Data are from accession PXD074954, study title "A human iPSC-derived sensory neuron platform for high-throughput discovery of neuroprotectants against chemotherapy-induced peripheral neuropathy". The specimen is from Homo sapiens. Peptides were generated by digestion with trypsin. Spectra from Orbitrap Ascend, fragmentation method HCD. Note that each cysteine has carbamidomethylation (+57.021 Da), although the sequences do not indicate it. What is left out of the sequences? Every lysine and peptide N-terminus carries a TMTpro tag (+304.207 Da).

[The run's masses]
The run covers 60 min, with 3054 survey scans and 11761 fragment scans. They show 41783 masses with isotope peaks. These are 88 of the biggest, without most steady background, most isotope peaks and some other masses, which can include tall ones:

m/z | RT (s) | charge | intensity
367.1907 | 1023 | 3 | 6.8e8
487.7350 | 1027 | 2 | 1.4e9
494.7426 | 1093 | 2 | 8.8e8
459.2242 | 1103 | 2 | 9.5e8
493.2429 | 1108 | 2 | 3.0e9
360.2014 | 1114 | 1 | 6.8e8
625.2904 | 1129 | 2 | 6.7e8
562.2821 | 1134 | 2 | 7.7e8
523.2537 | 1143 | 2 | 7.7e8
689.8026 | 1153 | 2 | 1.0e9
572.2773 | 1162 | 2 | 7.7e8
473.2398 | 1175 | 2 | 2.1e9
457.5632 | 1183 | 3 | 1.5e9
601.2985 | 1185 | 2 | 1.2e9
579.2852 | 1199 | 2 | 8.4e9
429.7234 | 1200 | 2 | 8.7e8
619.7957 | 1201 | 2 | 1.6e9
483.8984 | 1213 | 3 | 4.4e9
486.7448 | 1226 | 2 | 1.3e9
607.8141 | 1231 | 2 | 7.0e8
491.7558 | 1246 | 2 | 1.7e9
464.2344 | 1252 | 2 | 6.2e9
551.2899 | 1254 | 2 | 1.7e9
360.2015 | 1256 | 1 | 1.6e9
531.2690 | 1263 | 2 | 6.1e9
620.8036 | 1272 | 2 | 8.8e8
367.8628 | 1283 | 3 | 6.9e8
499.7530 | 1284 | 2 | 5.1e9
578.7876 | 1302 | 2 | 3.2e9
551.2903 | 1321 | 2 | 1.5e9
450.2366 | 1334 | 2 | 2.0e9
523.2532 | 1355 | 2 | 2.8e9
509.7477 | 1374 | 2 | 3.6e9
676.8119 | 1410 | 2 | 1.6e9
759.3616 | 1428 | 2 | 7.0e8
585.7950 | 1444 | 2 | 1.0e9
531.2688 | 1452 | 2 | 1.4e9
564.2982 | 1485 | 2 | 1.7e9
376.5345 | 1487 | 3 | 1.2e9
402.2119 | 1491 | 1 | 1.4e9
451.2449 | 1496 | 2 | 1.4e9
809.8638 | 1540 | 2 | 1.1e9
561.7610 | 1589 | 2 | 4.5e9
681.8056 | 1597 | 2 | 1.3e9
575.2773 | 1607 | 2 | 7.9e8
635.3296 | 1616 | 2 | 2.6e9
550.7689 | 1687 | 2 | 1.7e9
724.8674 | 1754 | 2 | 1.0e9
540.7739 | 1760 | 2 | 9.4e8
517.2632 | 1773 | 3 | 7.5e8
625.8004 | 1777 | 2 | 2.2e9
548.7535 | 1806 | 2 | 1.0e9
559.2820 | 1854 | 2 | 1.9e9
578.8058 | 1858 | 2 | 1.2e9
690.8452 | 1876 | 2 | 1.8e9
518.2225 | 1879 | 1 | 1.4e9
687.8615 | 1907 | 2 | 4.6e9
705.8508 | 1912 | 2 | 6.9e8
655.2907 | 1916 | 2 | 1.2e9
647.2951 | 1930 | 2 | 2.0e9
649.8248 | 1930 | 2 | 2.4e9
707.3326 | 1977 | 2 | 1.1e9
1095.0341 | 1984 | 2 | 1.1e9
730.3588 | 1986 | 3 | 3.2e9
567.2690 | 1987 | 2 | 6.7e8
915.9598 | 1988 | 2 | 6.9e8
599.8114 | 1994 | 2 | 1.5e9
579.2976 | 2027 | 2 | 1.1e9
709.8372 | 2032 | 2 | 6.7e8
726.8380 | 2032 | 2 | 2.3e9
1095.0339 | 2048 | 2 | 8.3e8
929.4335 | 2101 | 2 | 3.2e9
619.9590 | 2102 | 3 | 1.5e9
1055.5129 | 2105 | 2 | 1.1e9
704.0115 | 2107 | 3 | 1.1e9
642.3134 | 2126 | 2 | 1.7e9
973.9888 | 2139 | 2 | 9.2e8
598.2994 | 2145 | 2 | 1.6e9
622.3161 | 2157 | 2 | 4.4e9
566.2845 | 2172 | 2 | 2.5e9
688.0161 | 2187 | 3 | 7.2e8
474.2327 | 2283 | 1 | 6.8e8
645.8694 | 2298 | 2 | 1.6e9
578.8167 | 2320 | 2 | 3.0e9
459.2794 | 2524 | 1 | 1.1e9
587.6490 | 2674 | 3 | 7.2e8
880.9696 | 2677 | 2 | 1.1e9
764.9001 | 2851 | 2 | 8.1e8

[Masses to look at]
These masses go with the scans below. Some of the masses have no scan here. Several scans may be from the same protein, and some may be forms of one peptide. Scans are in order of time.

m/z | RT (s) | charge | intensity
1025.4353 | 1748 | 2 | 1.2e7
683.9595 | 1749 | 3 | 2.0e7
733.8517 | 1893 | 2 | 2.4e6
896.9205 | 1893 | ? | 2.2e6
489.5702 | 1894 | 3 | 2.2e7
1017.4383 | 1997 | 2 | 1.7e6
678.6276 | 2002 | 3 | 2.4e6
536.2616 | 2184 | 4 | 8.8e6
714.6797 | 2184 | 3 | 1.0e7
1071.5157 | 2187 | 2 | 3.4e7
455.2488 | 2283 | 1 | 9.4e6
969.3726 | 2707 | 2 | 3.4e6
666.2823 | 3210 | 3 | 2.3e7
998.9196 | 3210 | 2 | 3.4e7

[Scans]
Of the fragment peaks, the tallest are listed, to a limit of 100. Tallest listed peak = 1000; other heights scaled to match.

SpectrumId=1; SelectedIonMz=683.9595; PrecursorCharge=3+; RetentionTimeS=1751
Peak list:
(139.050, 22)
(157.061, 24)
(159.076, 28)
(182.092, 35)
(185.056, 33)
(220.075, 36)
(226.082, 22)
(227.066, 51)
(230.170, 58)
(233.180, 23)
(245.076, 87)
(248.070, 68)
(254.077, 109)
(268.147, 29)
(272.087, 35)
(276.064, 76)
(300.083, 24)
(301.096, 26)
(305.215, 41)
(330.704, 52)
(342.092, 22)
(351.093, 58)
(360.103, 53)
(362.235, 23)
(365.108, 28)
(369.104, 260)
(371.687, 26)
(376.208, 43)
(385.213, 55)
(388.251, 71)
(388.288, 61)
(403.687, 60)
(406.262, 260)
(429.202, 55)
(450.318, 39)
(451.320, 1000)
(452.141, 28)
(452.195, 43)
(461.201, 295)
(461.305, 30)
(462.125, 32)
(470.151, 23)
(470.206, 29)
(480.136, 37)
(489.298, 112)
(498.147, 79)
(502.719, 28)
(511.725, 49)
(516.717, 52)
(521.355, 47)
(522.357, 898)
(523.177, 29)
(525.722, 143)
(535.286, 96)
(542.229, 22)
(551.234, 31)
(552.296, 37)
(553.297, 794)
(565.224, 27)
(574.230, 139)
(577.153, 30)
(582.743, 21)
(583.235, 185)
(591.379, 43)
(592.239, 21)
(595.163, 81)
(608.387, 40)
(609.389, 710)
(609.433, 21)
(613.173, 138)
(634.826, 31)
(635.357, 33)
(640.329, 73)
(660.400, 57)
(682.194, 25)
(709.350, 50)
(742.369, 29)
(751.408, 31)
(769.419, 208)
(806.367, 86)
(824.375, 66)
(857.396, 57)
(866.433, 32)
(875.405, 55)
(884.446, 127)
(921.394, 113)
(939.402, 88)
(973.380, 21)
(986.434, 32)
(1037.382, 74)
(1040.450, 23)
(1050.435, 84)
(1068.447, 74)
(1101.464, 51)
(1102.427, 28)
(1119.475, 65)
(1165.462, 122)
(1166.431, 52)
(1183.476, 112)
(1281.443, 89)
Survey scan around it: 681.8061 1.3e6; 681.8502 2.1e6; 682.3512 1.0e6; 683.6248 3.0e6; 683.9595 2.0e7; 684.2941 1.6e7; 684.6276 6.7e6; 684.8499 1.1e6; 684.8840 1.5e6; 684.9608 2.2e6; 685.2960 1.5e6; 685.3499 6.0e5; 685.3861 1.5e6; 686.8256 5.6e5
Interpreted peaks: y1 +K (451.320) | y2 +A (522.357) | y3 +S (609.389) | y4 +C (769.419) | y4²⁺ (385.213) | y5 +D (884.446) | b1 +T (406.262) | b2 +M[+15.9949] (553.297) | b3 +S (640.329) | b6 +S[+79.9663]DD (1037.382) | b7 +E (1166.431) | b8 +D (1281.443) | y3-H2O (591.379) | y4-H2O (751.408) | y4-H2O²⁺ (376.208) | y5-H2O (866.433) | b2-CH4SO (489.298) | b2-H2O (535.286) | b4-H3PO4 (709.350) | b5-H3PO4 (824.375) | b6-H3PO4 (939.402) | b6-CH4SO (973.380) | b7-H3PO4 (1068.447) | b7-CH4SO (1102.427) | b8-H3PO4 (1183.476) | int SA (159.076) | int CS-CO (220.075) | int DE-H2O (227.066) | int DE (245.076) | int CS (248.070) | int DC (276.064) | int DDE-H2O (342.092) | int DDE (360.103) | cleaved tag (305.215)
Candidate peptides:
1. TM[+15.9949]SS[+79.9663]DDEDCSAK [high, 98%]
From: Integrator complex subunit 10 (INTS10, Q9NVR2)

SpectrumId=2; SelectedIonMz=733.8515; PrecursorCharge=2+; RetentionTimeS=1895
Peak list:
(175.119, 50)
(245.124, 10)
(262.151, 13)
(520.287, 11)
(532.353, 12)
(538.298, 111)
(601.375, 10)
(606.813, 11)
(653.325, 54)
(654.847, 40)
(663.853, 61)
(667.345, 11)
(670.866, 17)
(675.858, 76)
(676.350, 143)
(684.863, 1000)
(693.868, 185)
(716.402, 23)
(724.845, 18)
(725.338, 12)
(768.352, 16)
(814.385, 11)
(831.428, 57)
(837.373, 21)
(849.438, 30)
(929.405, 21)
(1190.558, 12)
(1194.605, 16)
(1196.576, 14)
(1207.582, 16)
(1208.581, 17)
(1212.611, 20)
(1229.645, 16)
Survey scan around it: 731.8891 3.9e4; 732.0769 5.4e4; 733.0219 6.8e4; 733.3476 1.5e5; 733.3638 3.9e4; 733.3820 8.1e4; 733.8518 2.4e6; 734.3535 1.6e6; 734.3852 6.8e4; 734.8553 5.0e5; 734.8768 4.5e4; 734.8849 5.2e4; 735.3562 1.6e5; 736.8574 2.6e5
Interpreted peaks: y1 +R (175.119) | y2 +S (262.151) | y4 +YL (538.298) | y5 +D (653.325) | y6 +D (768.352) | b2 +AR (532.353) | b4 +S[+79.9663]D (814.385) | b5 +D (929.405) | y2-NH3 (245.124) | y4-H2O (520.287) | y7-H3PO4 (837.373) | b3-H3PO4 (601.375) | b4-H3PO4 (716.402) | b5-H3PO4 (831.428) | b8-H3PO4 (1194.605) | prec-H3PO4²⁺ (684.863) | prec-H2O²⁺ (724.845) | prec-NH3²⁺ (725.338)
Candidate peptides:
1. ARS[+79.9663]DDYLSR [high, 99%]
From: Rho GTPase-activating protein 23 (ARHGAP23, Q9P227)

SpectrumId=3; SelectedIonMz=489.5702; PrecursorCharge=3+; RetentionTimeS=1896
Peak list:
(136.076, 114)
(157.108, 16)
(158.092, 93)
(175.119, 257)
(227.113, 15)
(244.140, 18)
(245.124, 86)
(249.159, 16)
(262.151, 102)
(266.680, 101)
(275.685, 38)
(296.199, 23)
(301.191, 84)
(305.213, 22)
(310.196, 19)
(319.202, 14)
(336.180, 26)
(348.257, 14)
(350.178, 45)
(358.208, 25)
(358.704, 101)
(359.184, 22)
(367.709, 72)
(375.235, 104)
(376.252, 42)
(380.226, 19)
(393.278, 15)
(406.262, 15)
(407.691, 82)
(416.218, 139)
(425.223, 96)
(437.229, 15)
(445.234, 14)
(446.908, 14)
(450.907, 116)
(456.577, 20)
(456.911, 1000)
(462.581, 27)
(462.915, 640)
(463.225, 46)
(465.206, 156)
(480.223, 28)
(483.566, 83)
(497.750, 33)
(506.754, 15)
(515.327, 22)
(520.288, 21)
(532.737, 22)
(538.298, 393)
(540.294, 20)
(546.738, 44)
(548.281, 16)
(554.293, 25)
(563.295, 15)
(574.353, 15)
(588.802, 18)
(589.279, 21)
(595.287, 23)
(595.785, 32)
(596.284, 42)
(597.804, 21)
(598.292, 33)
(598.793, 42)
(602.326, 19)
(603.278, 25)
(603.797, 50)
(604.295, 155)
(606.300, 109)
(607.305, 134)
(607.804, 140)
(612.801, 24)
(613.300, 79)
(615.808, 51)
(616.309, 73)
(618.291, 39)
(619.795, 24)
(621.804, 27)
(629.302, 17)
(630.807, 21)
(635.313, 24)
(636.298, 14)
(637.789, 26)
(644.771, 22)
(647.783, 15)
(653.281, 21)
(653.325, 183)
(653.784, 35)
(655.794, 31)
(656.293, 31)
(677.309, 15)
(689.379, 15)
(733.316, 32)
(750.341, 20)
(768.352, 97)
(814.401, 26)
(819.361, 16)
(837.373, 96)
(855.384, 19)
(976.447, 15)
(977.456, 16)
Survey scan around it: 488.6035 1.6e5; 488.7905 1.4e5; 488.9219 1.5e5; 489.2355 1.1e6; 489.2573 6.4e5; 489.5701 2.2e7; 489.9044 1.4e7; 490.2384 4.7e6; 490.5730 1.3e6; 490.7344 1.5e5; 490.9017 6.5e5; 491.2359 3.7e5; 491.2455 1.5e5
Same neutral mass as scan 2, in a different charge state and at about the same time. Shared peaks include that scan's y1, y2, y4, y5 and y6.
Interpreted peaks: y1 +R (175.119) | y2 +S (262.151) | y3 +L (375.235) | y4 +Y (538.298) | y5 +D (653.325) | y6 +D (768.352) | b1 +A (376.252) | b2²⁺ +R (266.680) | b3²⁺ +S[+79.9663] (350.178) | b4²⁺ +D (407.691) | b5²⁺ +D (465.206) | b6²⁺ +Y (546.738) | b7²⁺ +L (603.278) | y1-H2O (157.108) | y1-NH3 (158.092) | y2-H2O (244.140) | y2-NH3 (245.124) | y3-NH3 (358.208) | y4-H2O (520.288) | y5-H2O (635.313) | y5-NH3 (636.298) | y6-H2O (750.341) | y7-H3PO4 (837.373) | b2-NH3 (515.327) | b3-H3PO4²⁺ (301.191) | b4-H3PO4²⁺ (358.704) | b5-H3PO4²⁺ (416.218) | b6-H3PO4²⁺ (497.750) | b7-H3PO4²⁺ (554.293) | b8-H3PO4²⁺ (597.804) | b8-H2O²⁺ (637.789) | a1 (348.257) | prec-H3PO4³⁺ (456.911) | prec-H2O³⁺ (483.566) | Y immonium (136.076) | cleaved tag (305.213)
Candidate peptides:
1. ARS[+79.9663]DDYLSR [high, 99%]
From: Rho GTPase-activating protein 23 (ARHGAP23, Q9P227)

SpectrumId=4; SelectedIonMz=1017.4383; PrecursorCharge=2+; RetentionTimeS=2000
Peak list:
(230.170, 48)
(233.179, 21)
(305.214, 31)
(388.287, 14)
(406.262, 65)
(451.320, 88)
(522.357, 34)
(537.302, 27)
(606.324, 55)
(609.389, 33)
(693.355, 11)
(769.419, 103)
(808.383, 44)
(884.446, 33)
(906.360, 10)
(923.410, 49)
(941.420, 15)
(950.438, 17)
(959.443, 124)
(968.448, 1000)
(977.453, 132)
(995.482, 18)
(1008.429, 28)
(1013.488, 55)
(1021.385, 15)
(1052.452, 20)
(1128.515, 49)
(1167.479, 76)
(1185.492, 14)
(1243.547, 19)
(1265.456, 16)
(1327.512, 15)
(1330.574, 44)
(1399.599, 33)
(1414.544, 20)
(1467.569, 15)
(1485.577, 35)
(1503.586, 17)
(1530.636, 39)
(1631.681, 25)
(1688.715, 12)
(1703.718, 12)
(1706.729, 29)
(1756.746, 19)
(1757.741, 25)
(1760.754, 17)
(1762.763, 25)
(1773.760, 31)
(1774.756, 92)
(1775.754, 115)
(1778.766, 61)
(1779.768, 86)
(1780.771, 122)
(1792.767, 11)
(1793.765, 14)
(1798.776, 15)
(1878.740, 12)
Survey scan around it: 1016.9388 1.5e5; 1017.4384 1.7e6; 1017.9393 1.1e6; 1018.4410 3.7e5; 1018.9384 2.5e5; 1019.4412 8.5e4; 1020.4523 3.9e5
Compared with scan 1, the neutral mass is about 15.99 Da lighter. Recurring here: that scan's b1, y1, y2, y3, y4 and y5. Shifted by that mass: scan 1's b2 to 537.302, b6 to 1021.385, b8 to 1265.456.
Interpreted peaks: y1 +K (451.320) | y2 +A (522.357) | y3 +S (609.389) | y4 +C (769.419) | y5 +D (884.446) | y6 +E (1013.488) | y7 +D (1128.515) | y8 +D (1243.547) | y9 +S (1330.574) | b1 +T (406.262) | b2 +M (537.302) | b5 +S[+79.9663]SD (906.360) | b6 +D (1021.385) | b8 +ED (1265.456) | y6-H2O (995.482) | y10-H3PO4 (1399.599) | y11-H3PO4 (1530.636) | b3-H3PO4 (606.324) | b4-H3PO4 (693.355) | b5-H3PO4 (808.383) | b6-H3PO4 (923.410) | b7-H3PO4 (1052.452) | b8-H3PO4 (1167.479) | b9-H3PO4 (1327.512) | b10-H3PO4 (1414.544) | b11-H3PO4 (1485.577) | prec-H3PO4²⁺ (968.448) | prec-H2O²⁺ (1008.429) | cleaved tag (305.214)
Candidate peptides:
1. TMS[+79.9663]SDDEDCSAK [high, 98%]
From: Integrator complex subunit 10 (INTS10, Q9NVR2)

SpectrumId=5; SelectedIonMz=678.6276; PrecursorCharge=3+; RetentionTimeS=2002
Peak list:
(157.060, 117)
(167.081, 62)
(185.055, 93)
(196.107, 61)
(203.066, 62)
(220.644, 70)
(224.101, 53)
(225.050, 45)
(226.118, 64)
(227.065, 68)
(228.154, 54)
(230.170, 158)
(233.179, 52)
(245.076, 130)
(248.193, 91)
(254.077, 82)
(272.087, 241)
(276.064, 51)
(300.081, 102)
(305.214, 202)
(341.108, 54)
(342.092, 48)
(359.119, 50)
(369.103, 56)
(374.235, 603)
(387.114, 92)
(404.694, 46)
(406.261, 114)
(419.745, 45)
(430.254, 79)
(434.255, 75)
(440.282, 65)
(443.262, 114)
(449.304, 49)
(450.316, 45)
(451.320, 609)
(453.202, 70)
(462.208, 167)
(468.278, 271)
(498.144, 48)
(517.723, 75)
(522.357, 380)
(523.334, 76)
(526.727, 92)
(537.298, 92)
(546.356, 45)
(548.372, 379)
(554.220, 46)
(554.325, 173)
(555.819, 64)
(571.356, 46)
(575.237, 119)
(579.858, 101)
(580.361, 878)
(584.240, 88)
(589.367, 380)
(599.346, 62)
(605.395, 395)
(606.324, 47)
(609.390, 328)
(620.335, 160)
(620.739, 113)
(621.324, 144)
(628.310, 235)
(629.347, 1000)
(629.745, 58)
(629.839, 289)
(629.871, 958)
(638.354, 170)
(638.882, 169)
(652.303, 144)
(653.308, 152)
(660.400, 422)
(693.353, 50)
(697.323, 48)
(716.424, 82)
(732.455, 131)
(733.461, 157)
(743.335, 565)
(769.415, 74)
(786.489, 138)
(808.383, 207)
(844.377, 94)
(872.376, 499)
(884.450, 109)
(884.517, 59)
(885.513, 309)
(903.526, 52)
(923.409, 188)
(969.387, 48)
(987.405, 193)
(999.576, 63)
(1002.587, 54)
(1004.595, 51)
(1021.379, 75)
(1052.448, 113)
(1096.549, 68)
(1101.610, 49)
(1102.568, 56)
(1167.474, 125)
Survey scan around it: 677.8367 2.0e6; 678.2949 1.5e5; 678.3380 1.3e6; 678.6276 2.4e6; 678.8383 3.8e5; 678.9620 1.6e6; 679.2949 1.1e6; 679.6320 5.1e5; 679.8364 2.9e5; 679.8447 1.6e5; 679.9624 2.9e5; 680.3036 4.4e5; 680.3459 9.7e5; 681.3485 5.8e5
Same neutral mass as scan 4, in a different charge state and at about the same time. The peaks in common include that scan's b1, b2, b6, y1, y2, y3, y4 and y5.
Interpreted peaks: y1 +K (451.320) | y2 +A (522.357) | y3 +S (609.390) | y4 +C (769.415) | y5 +D (884.450) | b1 +T (406.261) | b2 +M (537.298) | b6 (1021.379) | b3-H3PO4 (606.324) | b4-H3PO4 (693.353) | b5-H3PO4 (808.383) | b6-H3PO4 (923.409) | b7-H3PO4 (1052.448) | b8-H3PO4 (1167.474) | cleaved tag (305.214)
Candidate peptides:
1. TMS[+79.9663]SDDEDCSAK [medium, 70%]
2. TMSS[+79.9663]DDEDCSAK [very low, 30%]
The fragments leave the site open.
From: Integrator complex subunit 10 (INTS10, Q9NVR2)

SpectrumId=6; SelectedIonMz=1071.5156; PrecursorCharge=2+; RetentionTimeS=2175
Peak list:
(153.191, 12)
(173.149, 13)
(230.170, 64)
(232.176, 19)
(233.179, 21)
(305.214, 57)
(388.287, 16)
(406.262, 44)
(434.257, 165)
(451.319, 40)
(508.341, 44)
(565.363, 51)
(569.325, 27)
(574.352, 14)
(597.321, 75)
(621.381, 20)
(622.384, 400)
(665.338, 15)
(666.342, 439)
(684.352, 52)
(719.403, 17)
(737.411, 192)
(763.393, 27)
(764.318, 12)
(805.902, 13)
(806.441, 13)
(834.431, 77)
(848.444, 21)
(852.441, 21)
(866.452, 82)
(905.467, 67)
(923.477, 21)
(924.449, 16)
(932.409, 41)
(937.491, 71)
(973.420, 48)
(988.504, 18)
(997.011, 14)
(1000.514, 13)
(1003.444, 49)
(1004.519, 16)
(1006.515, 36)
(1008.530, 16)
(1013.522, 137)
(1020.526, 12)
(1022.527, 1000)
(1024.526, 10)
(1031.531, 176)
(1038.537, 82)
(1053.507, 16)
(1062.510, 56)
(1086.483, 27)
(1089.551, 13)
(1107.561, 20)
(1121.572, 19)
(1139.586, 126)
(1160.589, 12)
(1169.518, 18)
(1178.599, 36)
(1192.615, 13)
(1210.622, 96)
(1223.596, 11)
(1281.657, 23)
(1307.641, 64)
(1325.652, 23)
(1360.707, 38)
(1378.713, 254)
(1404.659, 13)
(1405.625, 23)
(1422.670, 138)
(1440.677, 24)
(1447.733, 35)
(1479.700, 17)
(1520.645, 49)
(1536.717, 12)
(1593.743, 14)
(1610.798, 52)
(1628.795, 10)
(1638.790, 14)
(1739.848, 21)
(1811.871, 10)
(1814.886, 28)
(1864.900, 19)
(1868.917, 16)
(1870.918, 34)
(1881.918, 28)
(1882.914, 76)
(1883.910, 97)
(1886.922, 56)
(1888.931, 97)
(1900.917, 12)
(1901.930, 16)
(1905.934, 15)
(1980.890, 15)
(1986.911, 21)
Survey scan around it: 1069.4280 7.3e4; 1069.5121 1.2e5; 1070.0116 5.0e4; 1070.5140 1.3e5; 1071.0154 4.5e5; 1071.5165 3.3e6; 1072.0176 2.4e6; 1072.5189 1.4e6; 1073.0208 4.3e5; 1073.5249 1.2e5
Interpreted peaks: y1 +K (451.319) | y2 +G (508.341) | y3 +G (565.363) | y4 +G (622.384) | y5 +N[+0.9840] (737.411) | y6 +E (866.452) | y7 +A (937.491) | b1 +E (434.257) | b2 +Y (597.321) | b3 +S (684.352) | b5 +PA (852.441) | b6 +A (923.477) | b7 +T (1024.526) | b10 +T[+79.9663]AE (1405.625) | b11 +N[+0.9840] (1520.645) | y6-H2O (848.444) | y8-H3PO4 (1020.526) | y9-H3PO4 (1121.572) | y10-H3PO4 (1192.615) | y12-H3PO4 (1360.707) | y12-H2O (1440.677) | y13-H3PO4 (1447.733) | y14-H3PO4 (1610.798) | y14-H3PO4²⁺ (805.902) | b3-H2O (666.342) | b4-H2O (763.393) | b5-H2O (834.431) | b6-H2O (905.467) | b7-H2O (1006.515) | b8-H3PO4 (1107.561) | b9-H3PO4 (1178.599) | b10-H3PO4 (1307.641) | b11-H3PO4 (1422.670) | b12-H3PO4 (1479.700) | b13-H3PO4 (1536.717) | b14-H3PO4 (1593.743) | a1 (406.262) | a2 (569.325) | prec-H3PO4²⁺ (1022.527) | prec-H2O²⁺ (1062.510) | cleaved tag (305.214)
Candidate peptides:
1. EYSPAATT[+79.9663]AEN[+0.9840]GGGK [fairly high, 90%]
From: Sodium/potassium-transporting ATPase subunit alpha-2 (ATP1A2, P50993)

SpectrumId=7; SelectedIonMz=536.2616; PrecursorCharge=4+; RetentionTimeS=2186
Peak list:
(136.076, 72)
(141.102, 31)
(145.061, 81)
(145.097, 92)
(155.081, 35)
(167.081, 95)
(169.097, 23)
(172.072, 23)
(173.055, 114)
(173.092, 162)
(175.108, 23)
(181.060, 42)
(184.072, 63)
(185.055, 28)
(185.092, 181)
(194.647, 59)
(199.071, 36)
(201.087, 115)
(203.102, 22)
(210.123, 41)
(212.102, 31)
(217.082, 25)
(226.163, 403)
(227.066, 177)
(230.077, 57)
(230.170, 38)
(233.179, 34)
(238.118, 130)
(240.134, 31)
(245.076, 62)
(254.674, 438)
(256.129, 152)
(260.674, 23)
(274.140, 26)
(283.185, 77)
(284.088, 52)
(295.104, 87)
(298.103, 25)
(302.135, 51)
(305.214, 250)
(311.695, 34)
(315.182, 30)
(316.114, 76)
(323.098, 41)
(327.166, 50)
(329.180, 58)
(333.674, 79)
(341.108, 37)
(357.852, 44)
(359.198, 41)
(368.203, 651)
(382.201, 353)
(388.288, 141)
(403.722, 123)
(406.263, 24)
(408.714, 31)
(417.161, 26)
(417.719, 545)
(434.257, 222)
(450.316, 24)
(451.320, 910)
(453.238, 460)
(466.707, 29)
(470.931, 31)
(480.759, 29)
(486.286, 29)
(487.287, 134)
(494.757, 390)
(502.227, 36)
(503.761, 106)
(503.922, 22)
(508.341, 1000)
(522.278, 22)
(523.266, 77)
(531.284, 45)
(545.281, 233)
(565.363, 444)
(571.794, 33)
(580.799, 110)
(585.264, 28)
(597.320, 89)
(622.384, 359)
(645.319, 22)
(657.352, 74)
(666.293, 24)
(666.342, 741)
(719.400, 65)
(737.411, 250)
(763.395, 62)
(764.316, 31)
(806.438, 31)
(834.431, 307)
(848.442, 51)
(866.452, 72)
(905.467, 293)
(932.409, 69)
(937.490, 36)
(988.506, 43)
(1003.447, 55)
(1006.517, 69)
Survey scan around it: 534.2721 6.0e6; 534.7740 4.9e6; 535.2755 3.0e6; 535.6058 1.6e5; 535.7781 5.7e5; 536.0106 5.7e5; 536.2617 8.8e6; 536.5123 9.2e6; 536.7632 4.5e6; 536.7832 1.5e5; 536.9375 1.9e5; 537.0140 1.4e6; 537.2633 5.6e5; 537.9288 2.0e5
The same neutral mass as scan 6, in a different charge state and at about the same time. A modification may sit on another residue here, which would move the fragments between the two sites. Shared peaks include scan 6's b2, y1, y2, y3, y4, y5, y6 and y7.
Interpreted peaks: y1 +K (451.320) | y1²⁺ (226.163) | y2 +G (508.341) | y2²⁺ (254.674) | y3 +G (565.363) | y3²⁺ (283.185) | y4 +G (622.384) | y4²⁺ (311.695) | y5 +N[+0.9840] (737.411) | y6 +E (866.452) | y7 +A (937.490) | b1 +E (434.257) | b2 +Y (597.320) | b3 +S[+79.9663] (764.316) | b5 +PA (932.409) | b6 +A (1003.447) | y6-H2O (848.442) | b3-H3PO4 (666.342) | b4-H3PO4 (763.395) | b5-H3PO4 (834.431) | b6-H3PO4 (905.467) | b7-H3PO4 (1006.517) | a1 (406.263) | int PA-CO (141.102) | int N[+0.9840]G-CO (145.061) | int AT-CO (145.097) | int AT-H2O (155.081) | int PA (169.097) | int GGG (172.072) | int N[+0.9840]G (173.055) | int AT (173.092) | int TT-CO (175.108) | int TT-H2O (185.092) | int AE (201.087) | int TT (203.102) | int EN[+0.9840]-CO (217.082) | int EN[+0.9840]-H2O (227.066) | int N[+0.9840]GG (230.077) | int PAA (240.134) | int EN[+0.9840] (245.076) | int ATT-H2O (256.129) | int ATT (274.140) | int AEN[+0.9840]-H2O (298.103) | int TAE (302.135) | int AEN[+0.9840] (316.114) | int TAEN[+0.9840] (417.161) | Y immonium (136.076) | cleaved tag (305.214)
Candidate peptides:
1. EYS[+79.9663]PAATTAEN[+0.9840]GGGK [fairly high, 90%]
From: Sodium/potassium-transporting ATPase subunit alpha-2 (ATP1A2, P50993)

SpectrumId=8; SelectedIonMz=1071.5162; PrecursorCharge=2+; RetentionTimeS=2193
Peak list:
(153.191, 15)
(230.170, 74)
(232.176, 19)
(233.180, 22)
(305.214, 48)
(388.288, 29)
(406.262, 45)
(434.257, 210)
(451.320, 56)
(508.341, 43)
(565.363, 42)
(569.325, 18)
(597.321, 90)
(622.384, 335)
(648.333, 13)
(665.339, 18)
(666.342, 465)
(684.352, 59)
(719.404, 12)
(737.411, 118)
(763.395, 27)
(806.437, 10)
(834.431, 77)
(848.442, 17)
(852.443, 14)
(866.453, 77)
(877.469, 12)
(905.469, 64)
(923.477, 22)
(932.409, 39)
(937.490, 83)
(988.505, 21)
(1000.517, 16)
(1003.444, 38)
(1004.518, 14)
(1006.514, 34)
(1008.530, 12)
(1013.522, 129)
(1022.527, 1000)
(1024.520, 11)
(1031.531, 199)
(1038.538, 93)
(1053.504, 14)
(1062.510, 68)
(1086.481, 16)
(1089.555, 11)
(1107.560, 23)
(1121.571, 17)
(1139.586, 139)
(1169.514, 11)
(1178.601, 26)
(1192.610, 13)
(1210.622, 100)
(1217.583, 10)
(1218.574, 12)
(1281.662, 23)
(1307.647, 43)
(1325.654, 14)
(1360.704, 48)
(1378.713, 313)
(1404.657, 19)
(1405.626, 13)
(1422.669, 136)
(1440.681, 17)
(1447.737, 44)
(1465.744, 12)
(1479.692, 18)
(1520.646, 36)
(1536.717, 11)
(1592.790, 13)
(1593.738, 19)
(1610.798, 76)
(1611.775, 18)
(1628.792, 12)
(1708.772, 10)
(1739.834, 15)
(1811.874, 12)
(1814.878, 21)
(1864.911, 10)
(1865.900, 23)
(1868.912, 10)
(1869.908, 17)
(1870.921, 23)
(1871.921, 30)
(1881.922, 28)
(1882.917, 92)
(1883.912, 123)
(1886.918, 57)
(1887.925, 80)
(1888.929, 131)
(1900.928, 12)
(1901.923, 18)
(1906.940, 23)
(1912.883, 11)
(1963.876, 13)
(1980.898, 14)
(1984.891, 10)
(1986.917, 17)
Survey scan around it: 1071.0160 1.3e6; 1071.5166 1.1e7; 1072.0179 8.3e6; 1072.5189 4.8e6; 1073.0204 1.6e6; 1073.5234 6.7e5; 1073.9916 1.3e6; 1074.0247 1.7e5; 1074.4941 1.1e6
Same neutral mass as scan 7, in a different charge state and at about the same time. A modification may sit on another residue here, which would move the fragments between the two sites. Recurring here: that scan's b2, y1, y2, y3, y4, y5, y6 and y7.
Interpreted peaks: y1 +K (451.320) | y2 +G (508.341) | y3 +G (565.363) | y4 +G (622.384) | y5 +N[+0.9840] (737.411) | y6 +E (866.453) | y7 +A (937.490) | y14 (1708.772) | b1 +E (434.257) | b2 +Y (597.321) | b3 +S (684.352) | b5 +PA (852.443) | b6 +A (923.477) | b7 +T (1024.520) | b10 +T[+79.9663]AE (1405.626) | b11 +N[+0.9840] (1520.646) | y6-H2O (848.442) | y9-H3PO4 (1121.571) | y10-H3PO4 (1192.610) | y12-H3PO4 (1360.704) | y12-H2O (1440.681) | y13-H3PO4 (1447.737) | y14-H3PO4 (1610.798) | b3-H2O (666.342) | b4-H2O (763.395) | b5-H2O (834.431) | b6-H2O (905.469) | b7-H2O (1006.514) | b8-H3PO4 (1107.560) | b9-H3PO4 (1178.601) | b10-H3PO4 (1307.647) | b11-H3PO4 (1422.669) | b12-H3PO4 (1479.692) | b13-H3PO4 (1536.717) | b14-H3PO4 (1593.738) | a1 (406.262) | a2 (569.325) | prec-H3PO4²⁺ (1022.527) | prec-H2O²⁺ (1062.510) | cleaved tag (305.214)
Candidate peptides:
1. EYSPAATT[+79.9663]AEN[+0.9840]GGGK [fairly high, 90%]
From: Sodium/potassium-transporting ATPase subunit alpha-2 (ATP1A2, P50993)

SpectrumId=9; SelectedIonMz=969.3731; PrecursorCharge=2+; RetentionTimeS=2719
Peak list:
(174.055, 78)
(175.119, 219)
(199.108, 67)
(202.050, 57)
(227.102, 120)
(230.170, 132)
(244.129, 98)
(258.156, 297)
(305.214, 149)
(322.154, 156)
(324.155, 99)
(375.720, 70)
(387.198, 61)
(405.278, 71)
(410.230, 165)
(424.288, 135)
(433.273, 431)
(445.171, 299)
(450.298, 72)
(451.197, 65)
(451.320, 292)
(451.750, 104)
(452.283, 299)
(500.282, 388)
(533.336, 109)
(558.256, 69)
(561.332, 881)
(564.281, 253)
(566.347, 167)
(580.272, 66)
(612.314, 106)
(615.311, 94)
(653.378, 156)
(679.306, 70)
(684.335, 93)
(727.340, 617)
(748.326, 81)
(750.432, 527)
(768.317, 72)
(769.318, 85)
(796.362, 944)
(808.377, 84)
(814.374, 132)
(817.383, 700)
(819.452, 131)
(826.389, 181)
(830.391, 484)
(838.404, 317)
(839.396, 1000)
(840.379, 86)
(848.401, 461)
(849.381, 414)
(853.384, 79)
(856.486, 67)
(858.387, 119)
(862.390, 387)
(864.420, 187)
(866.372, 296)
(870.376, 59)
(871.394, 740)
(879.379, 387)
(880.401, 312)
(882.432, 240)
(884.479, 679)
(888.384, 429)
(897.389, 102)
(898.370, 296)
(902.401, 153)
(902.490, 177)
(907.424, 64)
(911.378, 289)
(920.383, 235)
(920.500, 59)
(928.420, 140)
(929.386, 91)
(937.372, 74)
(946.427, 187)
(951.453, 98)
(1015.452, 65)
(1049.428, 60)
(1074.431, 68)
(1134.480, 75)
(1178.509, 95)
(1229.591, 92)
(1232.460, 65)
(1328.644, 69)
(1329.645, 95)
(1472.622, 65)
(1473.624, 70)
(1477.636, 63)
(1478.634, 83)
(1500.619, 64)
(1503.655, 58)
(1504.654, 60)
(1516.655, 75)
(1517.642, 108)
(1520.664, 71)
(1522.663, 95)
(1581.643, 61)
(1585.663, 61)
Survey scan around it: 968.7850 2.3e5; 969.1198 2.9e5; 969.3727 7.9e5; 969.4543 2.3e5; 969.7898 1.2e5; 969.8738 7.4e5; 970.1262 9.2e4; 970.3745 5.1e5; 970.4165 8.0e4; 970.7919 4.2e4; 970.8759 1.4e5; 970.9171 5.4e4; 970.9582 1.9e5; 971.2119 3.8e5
Interpreted peaks: y1 +R (175.119) | y2 +M[+15.9949] (322.154) | y3 +E (451.197) | y4 +L (564.281) | y5 +D (679.306) | b1 +F (452.283) | b2 +C (612.314) | b3 +D (727.340) | y2-CH4SO (258.156) | y3-CH4SO (387.198) | y4-CH4SO (500.282) | y5-CH4SO (615.311) | y6-H3PO4 (748.326) | y7-H3PO4 (849.381) | y8-H3PO4 (946.427) | b4-H3PO4 (796.362) | b6-H2O (1074.431) | a1 (424.288) | prec-H3PO4²⁺ (920.383) | prec-CH4SO²⁺ (937.372) | cleaved tag (305.214)
Candidate peptides:
1. FCDS[+79.9663]PTS[+79.9663]DLEM[+15.9949]R [medium, 70%]
2. FCDS[+79.9663]PT[+79.9663]SDLEM[+15.9949]R [very low, 25%]
The fragments leave the site open.
From: Zinc finger protein 609 (ZNF609, O15014)

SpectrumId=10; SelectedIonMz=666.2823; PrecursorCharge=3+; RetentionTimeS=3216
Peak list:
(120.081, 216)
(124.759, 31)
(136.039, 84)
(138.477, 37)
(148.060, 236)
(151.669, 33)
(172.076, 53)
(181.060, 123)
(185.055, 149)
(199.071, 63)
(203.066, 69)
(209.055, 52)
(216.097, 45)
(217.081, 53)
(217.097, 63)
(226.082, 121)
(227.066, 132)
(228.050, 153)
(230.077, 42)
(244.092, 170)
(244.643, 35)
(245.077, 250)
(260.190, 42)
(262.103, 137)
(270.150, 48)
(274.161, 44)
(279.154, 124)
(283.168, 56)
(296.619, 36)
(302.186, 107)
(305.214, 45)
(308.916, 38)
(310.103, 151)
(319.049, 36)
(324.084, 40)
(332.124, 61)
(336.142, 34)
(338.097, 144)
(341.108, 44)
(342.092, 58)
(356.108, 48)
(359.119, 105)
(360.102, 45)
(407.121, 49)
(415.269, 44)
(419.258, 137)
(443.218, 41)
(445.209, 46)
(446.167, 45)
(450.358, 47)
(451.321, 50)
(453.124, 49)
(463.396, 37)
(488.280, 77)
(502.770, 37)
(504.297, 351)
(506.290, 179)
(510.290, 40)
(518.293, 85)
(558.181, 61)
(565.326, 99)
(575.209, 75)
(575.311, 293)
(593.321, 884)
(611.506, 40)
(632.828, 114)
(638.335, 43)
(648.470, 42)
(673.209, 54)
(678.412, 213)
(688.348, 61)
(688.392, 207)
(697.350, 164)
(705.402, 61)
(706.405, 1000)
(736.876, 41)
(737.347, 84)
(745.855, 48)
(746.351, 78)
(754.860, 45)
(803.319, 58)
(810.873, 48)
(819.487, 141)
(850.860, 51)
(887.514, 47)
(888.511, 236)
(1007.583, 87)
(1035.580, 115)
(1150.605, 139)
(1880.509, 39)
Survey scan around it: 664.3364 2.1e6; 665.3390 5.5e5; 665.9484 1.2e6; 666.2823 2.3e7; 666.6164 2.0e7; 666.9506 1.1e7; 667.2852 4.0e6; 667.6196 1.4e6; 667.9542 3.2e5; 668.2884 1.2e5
Interpreted peaks: y1 +E (148.060) | y2 +N (262.103) | b1 +N (419.258) | b2 +S (506.290) | b3 +S (593.321) | b4 +L (706.405) | b5 +L (819.487) | y2-H2O (244.092) | y2-NH3 (245.077) | b2-H2O (488.280) | b3-H2O (575.311) | b4-H2O (688.392) | b6-H3PO4 (888.511) | b7-H3PO4 (1035.580) | b8-H3PO4 (1150.605) | a3 (565.326) | a4 (678.412) | int DN (230.077) | int DNE-H2O (341.108) | int DNE (359.119) | F immonium (120.081) | cleaved tag (305.214)
Candidate peptides:
1. NSSLLS[+79.9663]FDNEDENE [high, 99%]
From: Uncharacterized protein KIAA1143 (KIAA1143, Q96AT1)

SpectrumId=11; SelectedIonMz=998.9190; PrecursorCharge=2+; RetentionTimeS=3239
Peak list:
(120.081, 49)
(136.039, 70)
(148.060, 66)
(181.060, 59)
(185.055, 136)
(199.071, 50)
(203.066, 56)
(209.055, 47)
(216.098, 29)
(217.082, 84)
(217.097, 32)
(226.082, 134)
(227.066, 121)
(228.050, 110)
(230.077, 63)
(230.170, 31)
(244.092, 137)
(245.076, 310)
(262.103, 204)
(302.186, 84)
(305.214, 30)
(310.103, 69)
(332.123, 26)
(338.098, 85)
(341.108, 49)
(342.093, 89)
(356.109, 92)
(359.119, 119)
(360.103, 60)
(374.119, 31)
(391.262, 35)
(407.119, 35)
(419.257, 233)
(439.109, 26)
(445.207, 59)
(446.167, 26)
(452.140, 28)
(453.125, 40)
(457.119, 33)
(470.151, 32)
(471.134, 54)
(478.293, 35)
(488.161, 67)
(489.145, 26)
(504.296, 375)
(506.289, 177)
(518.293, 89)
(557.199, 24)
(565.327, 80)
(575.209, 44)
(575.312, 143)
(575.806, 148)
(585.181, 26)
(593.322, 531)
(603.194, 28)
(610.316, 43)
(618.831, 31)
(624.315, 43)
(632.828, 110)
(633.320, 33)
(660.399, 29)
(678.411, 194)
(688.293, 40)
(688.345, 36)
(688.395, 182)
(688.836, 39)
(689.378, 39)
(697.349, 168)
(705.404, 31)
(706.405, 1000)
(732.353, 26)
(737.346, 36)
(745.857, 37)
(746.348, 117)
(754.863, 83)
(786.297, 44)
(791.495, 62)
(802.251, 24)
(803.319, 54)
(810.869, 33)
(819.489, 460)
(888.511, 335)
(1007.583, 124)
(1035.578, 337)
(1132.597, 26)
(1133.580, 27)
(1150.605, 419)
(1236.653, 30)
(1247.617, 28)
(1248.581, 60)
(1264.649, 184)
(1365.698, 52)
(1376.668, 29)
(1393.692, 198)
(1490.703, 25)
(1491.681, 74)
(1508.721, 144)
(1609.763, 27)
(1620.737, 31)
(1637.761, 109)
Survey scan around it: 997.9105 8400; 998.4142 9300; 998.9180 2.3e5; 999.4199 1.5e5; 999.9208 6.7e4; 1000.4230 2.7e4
The same neutral mass as scan 10, in a different charge state and at about the same time. Recurring here: that scan's b1, b2, b3, b4, b5, y1 and y2.
Interpreted peaks: y1 +E (148.060) | y2 +N (262.103) | b1 +N (419.257) | b2 +S (506.289) | b3 +S (593.322) | b4 +L (706.405) | b5 +L (819.489) | b8 +S[+79.9663]FD (1248.581) | b10 +NE (1491.681) | y2-H2O (244.092) | y2-NH3 (245.076) | y3-NH3 (374.119) | y4-H2O (488.161) | y4-NH3 (489.145) | b3-H2O (575.312) | b4-H2O (688.395) | b4-NH3 (689.378) | b6-H3PO4 (888.511) | b7-H3PO4 (1035.578) | b8-H3PO4 (1150.605) | b9-H3PO4 (1264.649) | b10-H3PO4 (1393.692) | b11-H3PO4 (1508.721) | b12-H3PO4 (1637.761) | a1 (391.262) | a2 (478.293) | a3 (565.327) | a4 (678.411) | a5 (791.495) | int DN (230.077) | int DNE-H2O (341.108) | int DNE (359.119) | F immonium (120.081) | cleaved tag (305.214)
Candidate peptides:
1. NSSLLS[+79.9663]FDNEDENE [high, 99%]
From: Uncharacterized protein KIAA1143 (KIAA1143, Q96AT1)

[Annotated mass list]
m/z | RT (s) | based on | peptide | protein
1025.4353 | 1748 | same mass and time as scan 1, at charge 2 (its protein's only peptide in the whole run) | TM[+15.9949]SS[+79.9663]DDEDCSAK | INTS10 (rests on one peptide)
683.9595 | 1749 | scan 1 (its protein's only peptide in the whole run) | TM[+15.9949]SS[+79.9663]DDEDCSAK | INTS10 (rests on one peptide)
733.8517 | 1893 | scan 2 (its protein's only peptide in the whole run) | ARS[+79.9663]DDYLSR | ARHGAP23 (rests on one peptide)
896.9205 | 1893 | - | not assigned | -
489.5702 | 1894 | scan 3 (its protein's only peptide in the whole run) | ARS[+79.9663]DDYLSR | ARHGAP23 (rests on one peptide)
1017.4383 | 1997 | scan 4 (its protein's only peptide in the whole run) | TMS[+79.9663]SDDEDCSAK | INTS10 (rests on one peptide)
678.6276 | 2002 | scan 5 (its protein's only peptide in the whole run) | TMS[+79.9663]SDDEDCSAK (site uncertain) | INTS10 (rests on one peptide)
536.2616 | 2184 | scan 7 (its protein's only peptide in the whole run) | EYS[+79.9663]PAATTAEN[+0.9840]GGGK | ATP1A2 (rests on one peptide)
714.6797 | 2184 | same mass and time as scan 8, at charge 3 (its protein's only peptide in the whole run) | EYSPAATT[+79.9663]AEN[+0.9840]GGGK | ATP1A2 (rests on one peptide)
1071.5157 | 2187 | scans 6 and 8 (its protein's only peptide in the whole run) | EYSPAATT[+79.9663]AEN[+0.9840]GGGK | ATP1A2 (rests on one peptide)
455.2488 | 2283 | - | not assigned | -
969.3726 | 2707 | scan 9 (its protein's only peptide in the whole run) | FCDS[+79.9663]PTS[+79.9663]DLEM[+15.9949]R (site uncertain) | ZNF609 (rests on one peptide)
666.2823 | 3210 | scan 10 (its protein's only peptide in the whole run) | NSSLLS[+79.9663]FDNEDENE | KIAA1143 (rests on one peptide)
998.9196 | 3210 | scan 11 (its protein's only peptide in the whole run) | NSSLLS[+79.9663]FDNEDENE | KIAA1143 (rests on one peptide)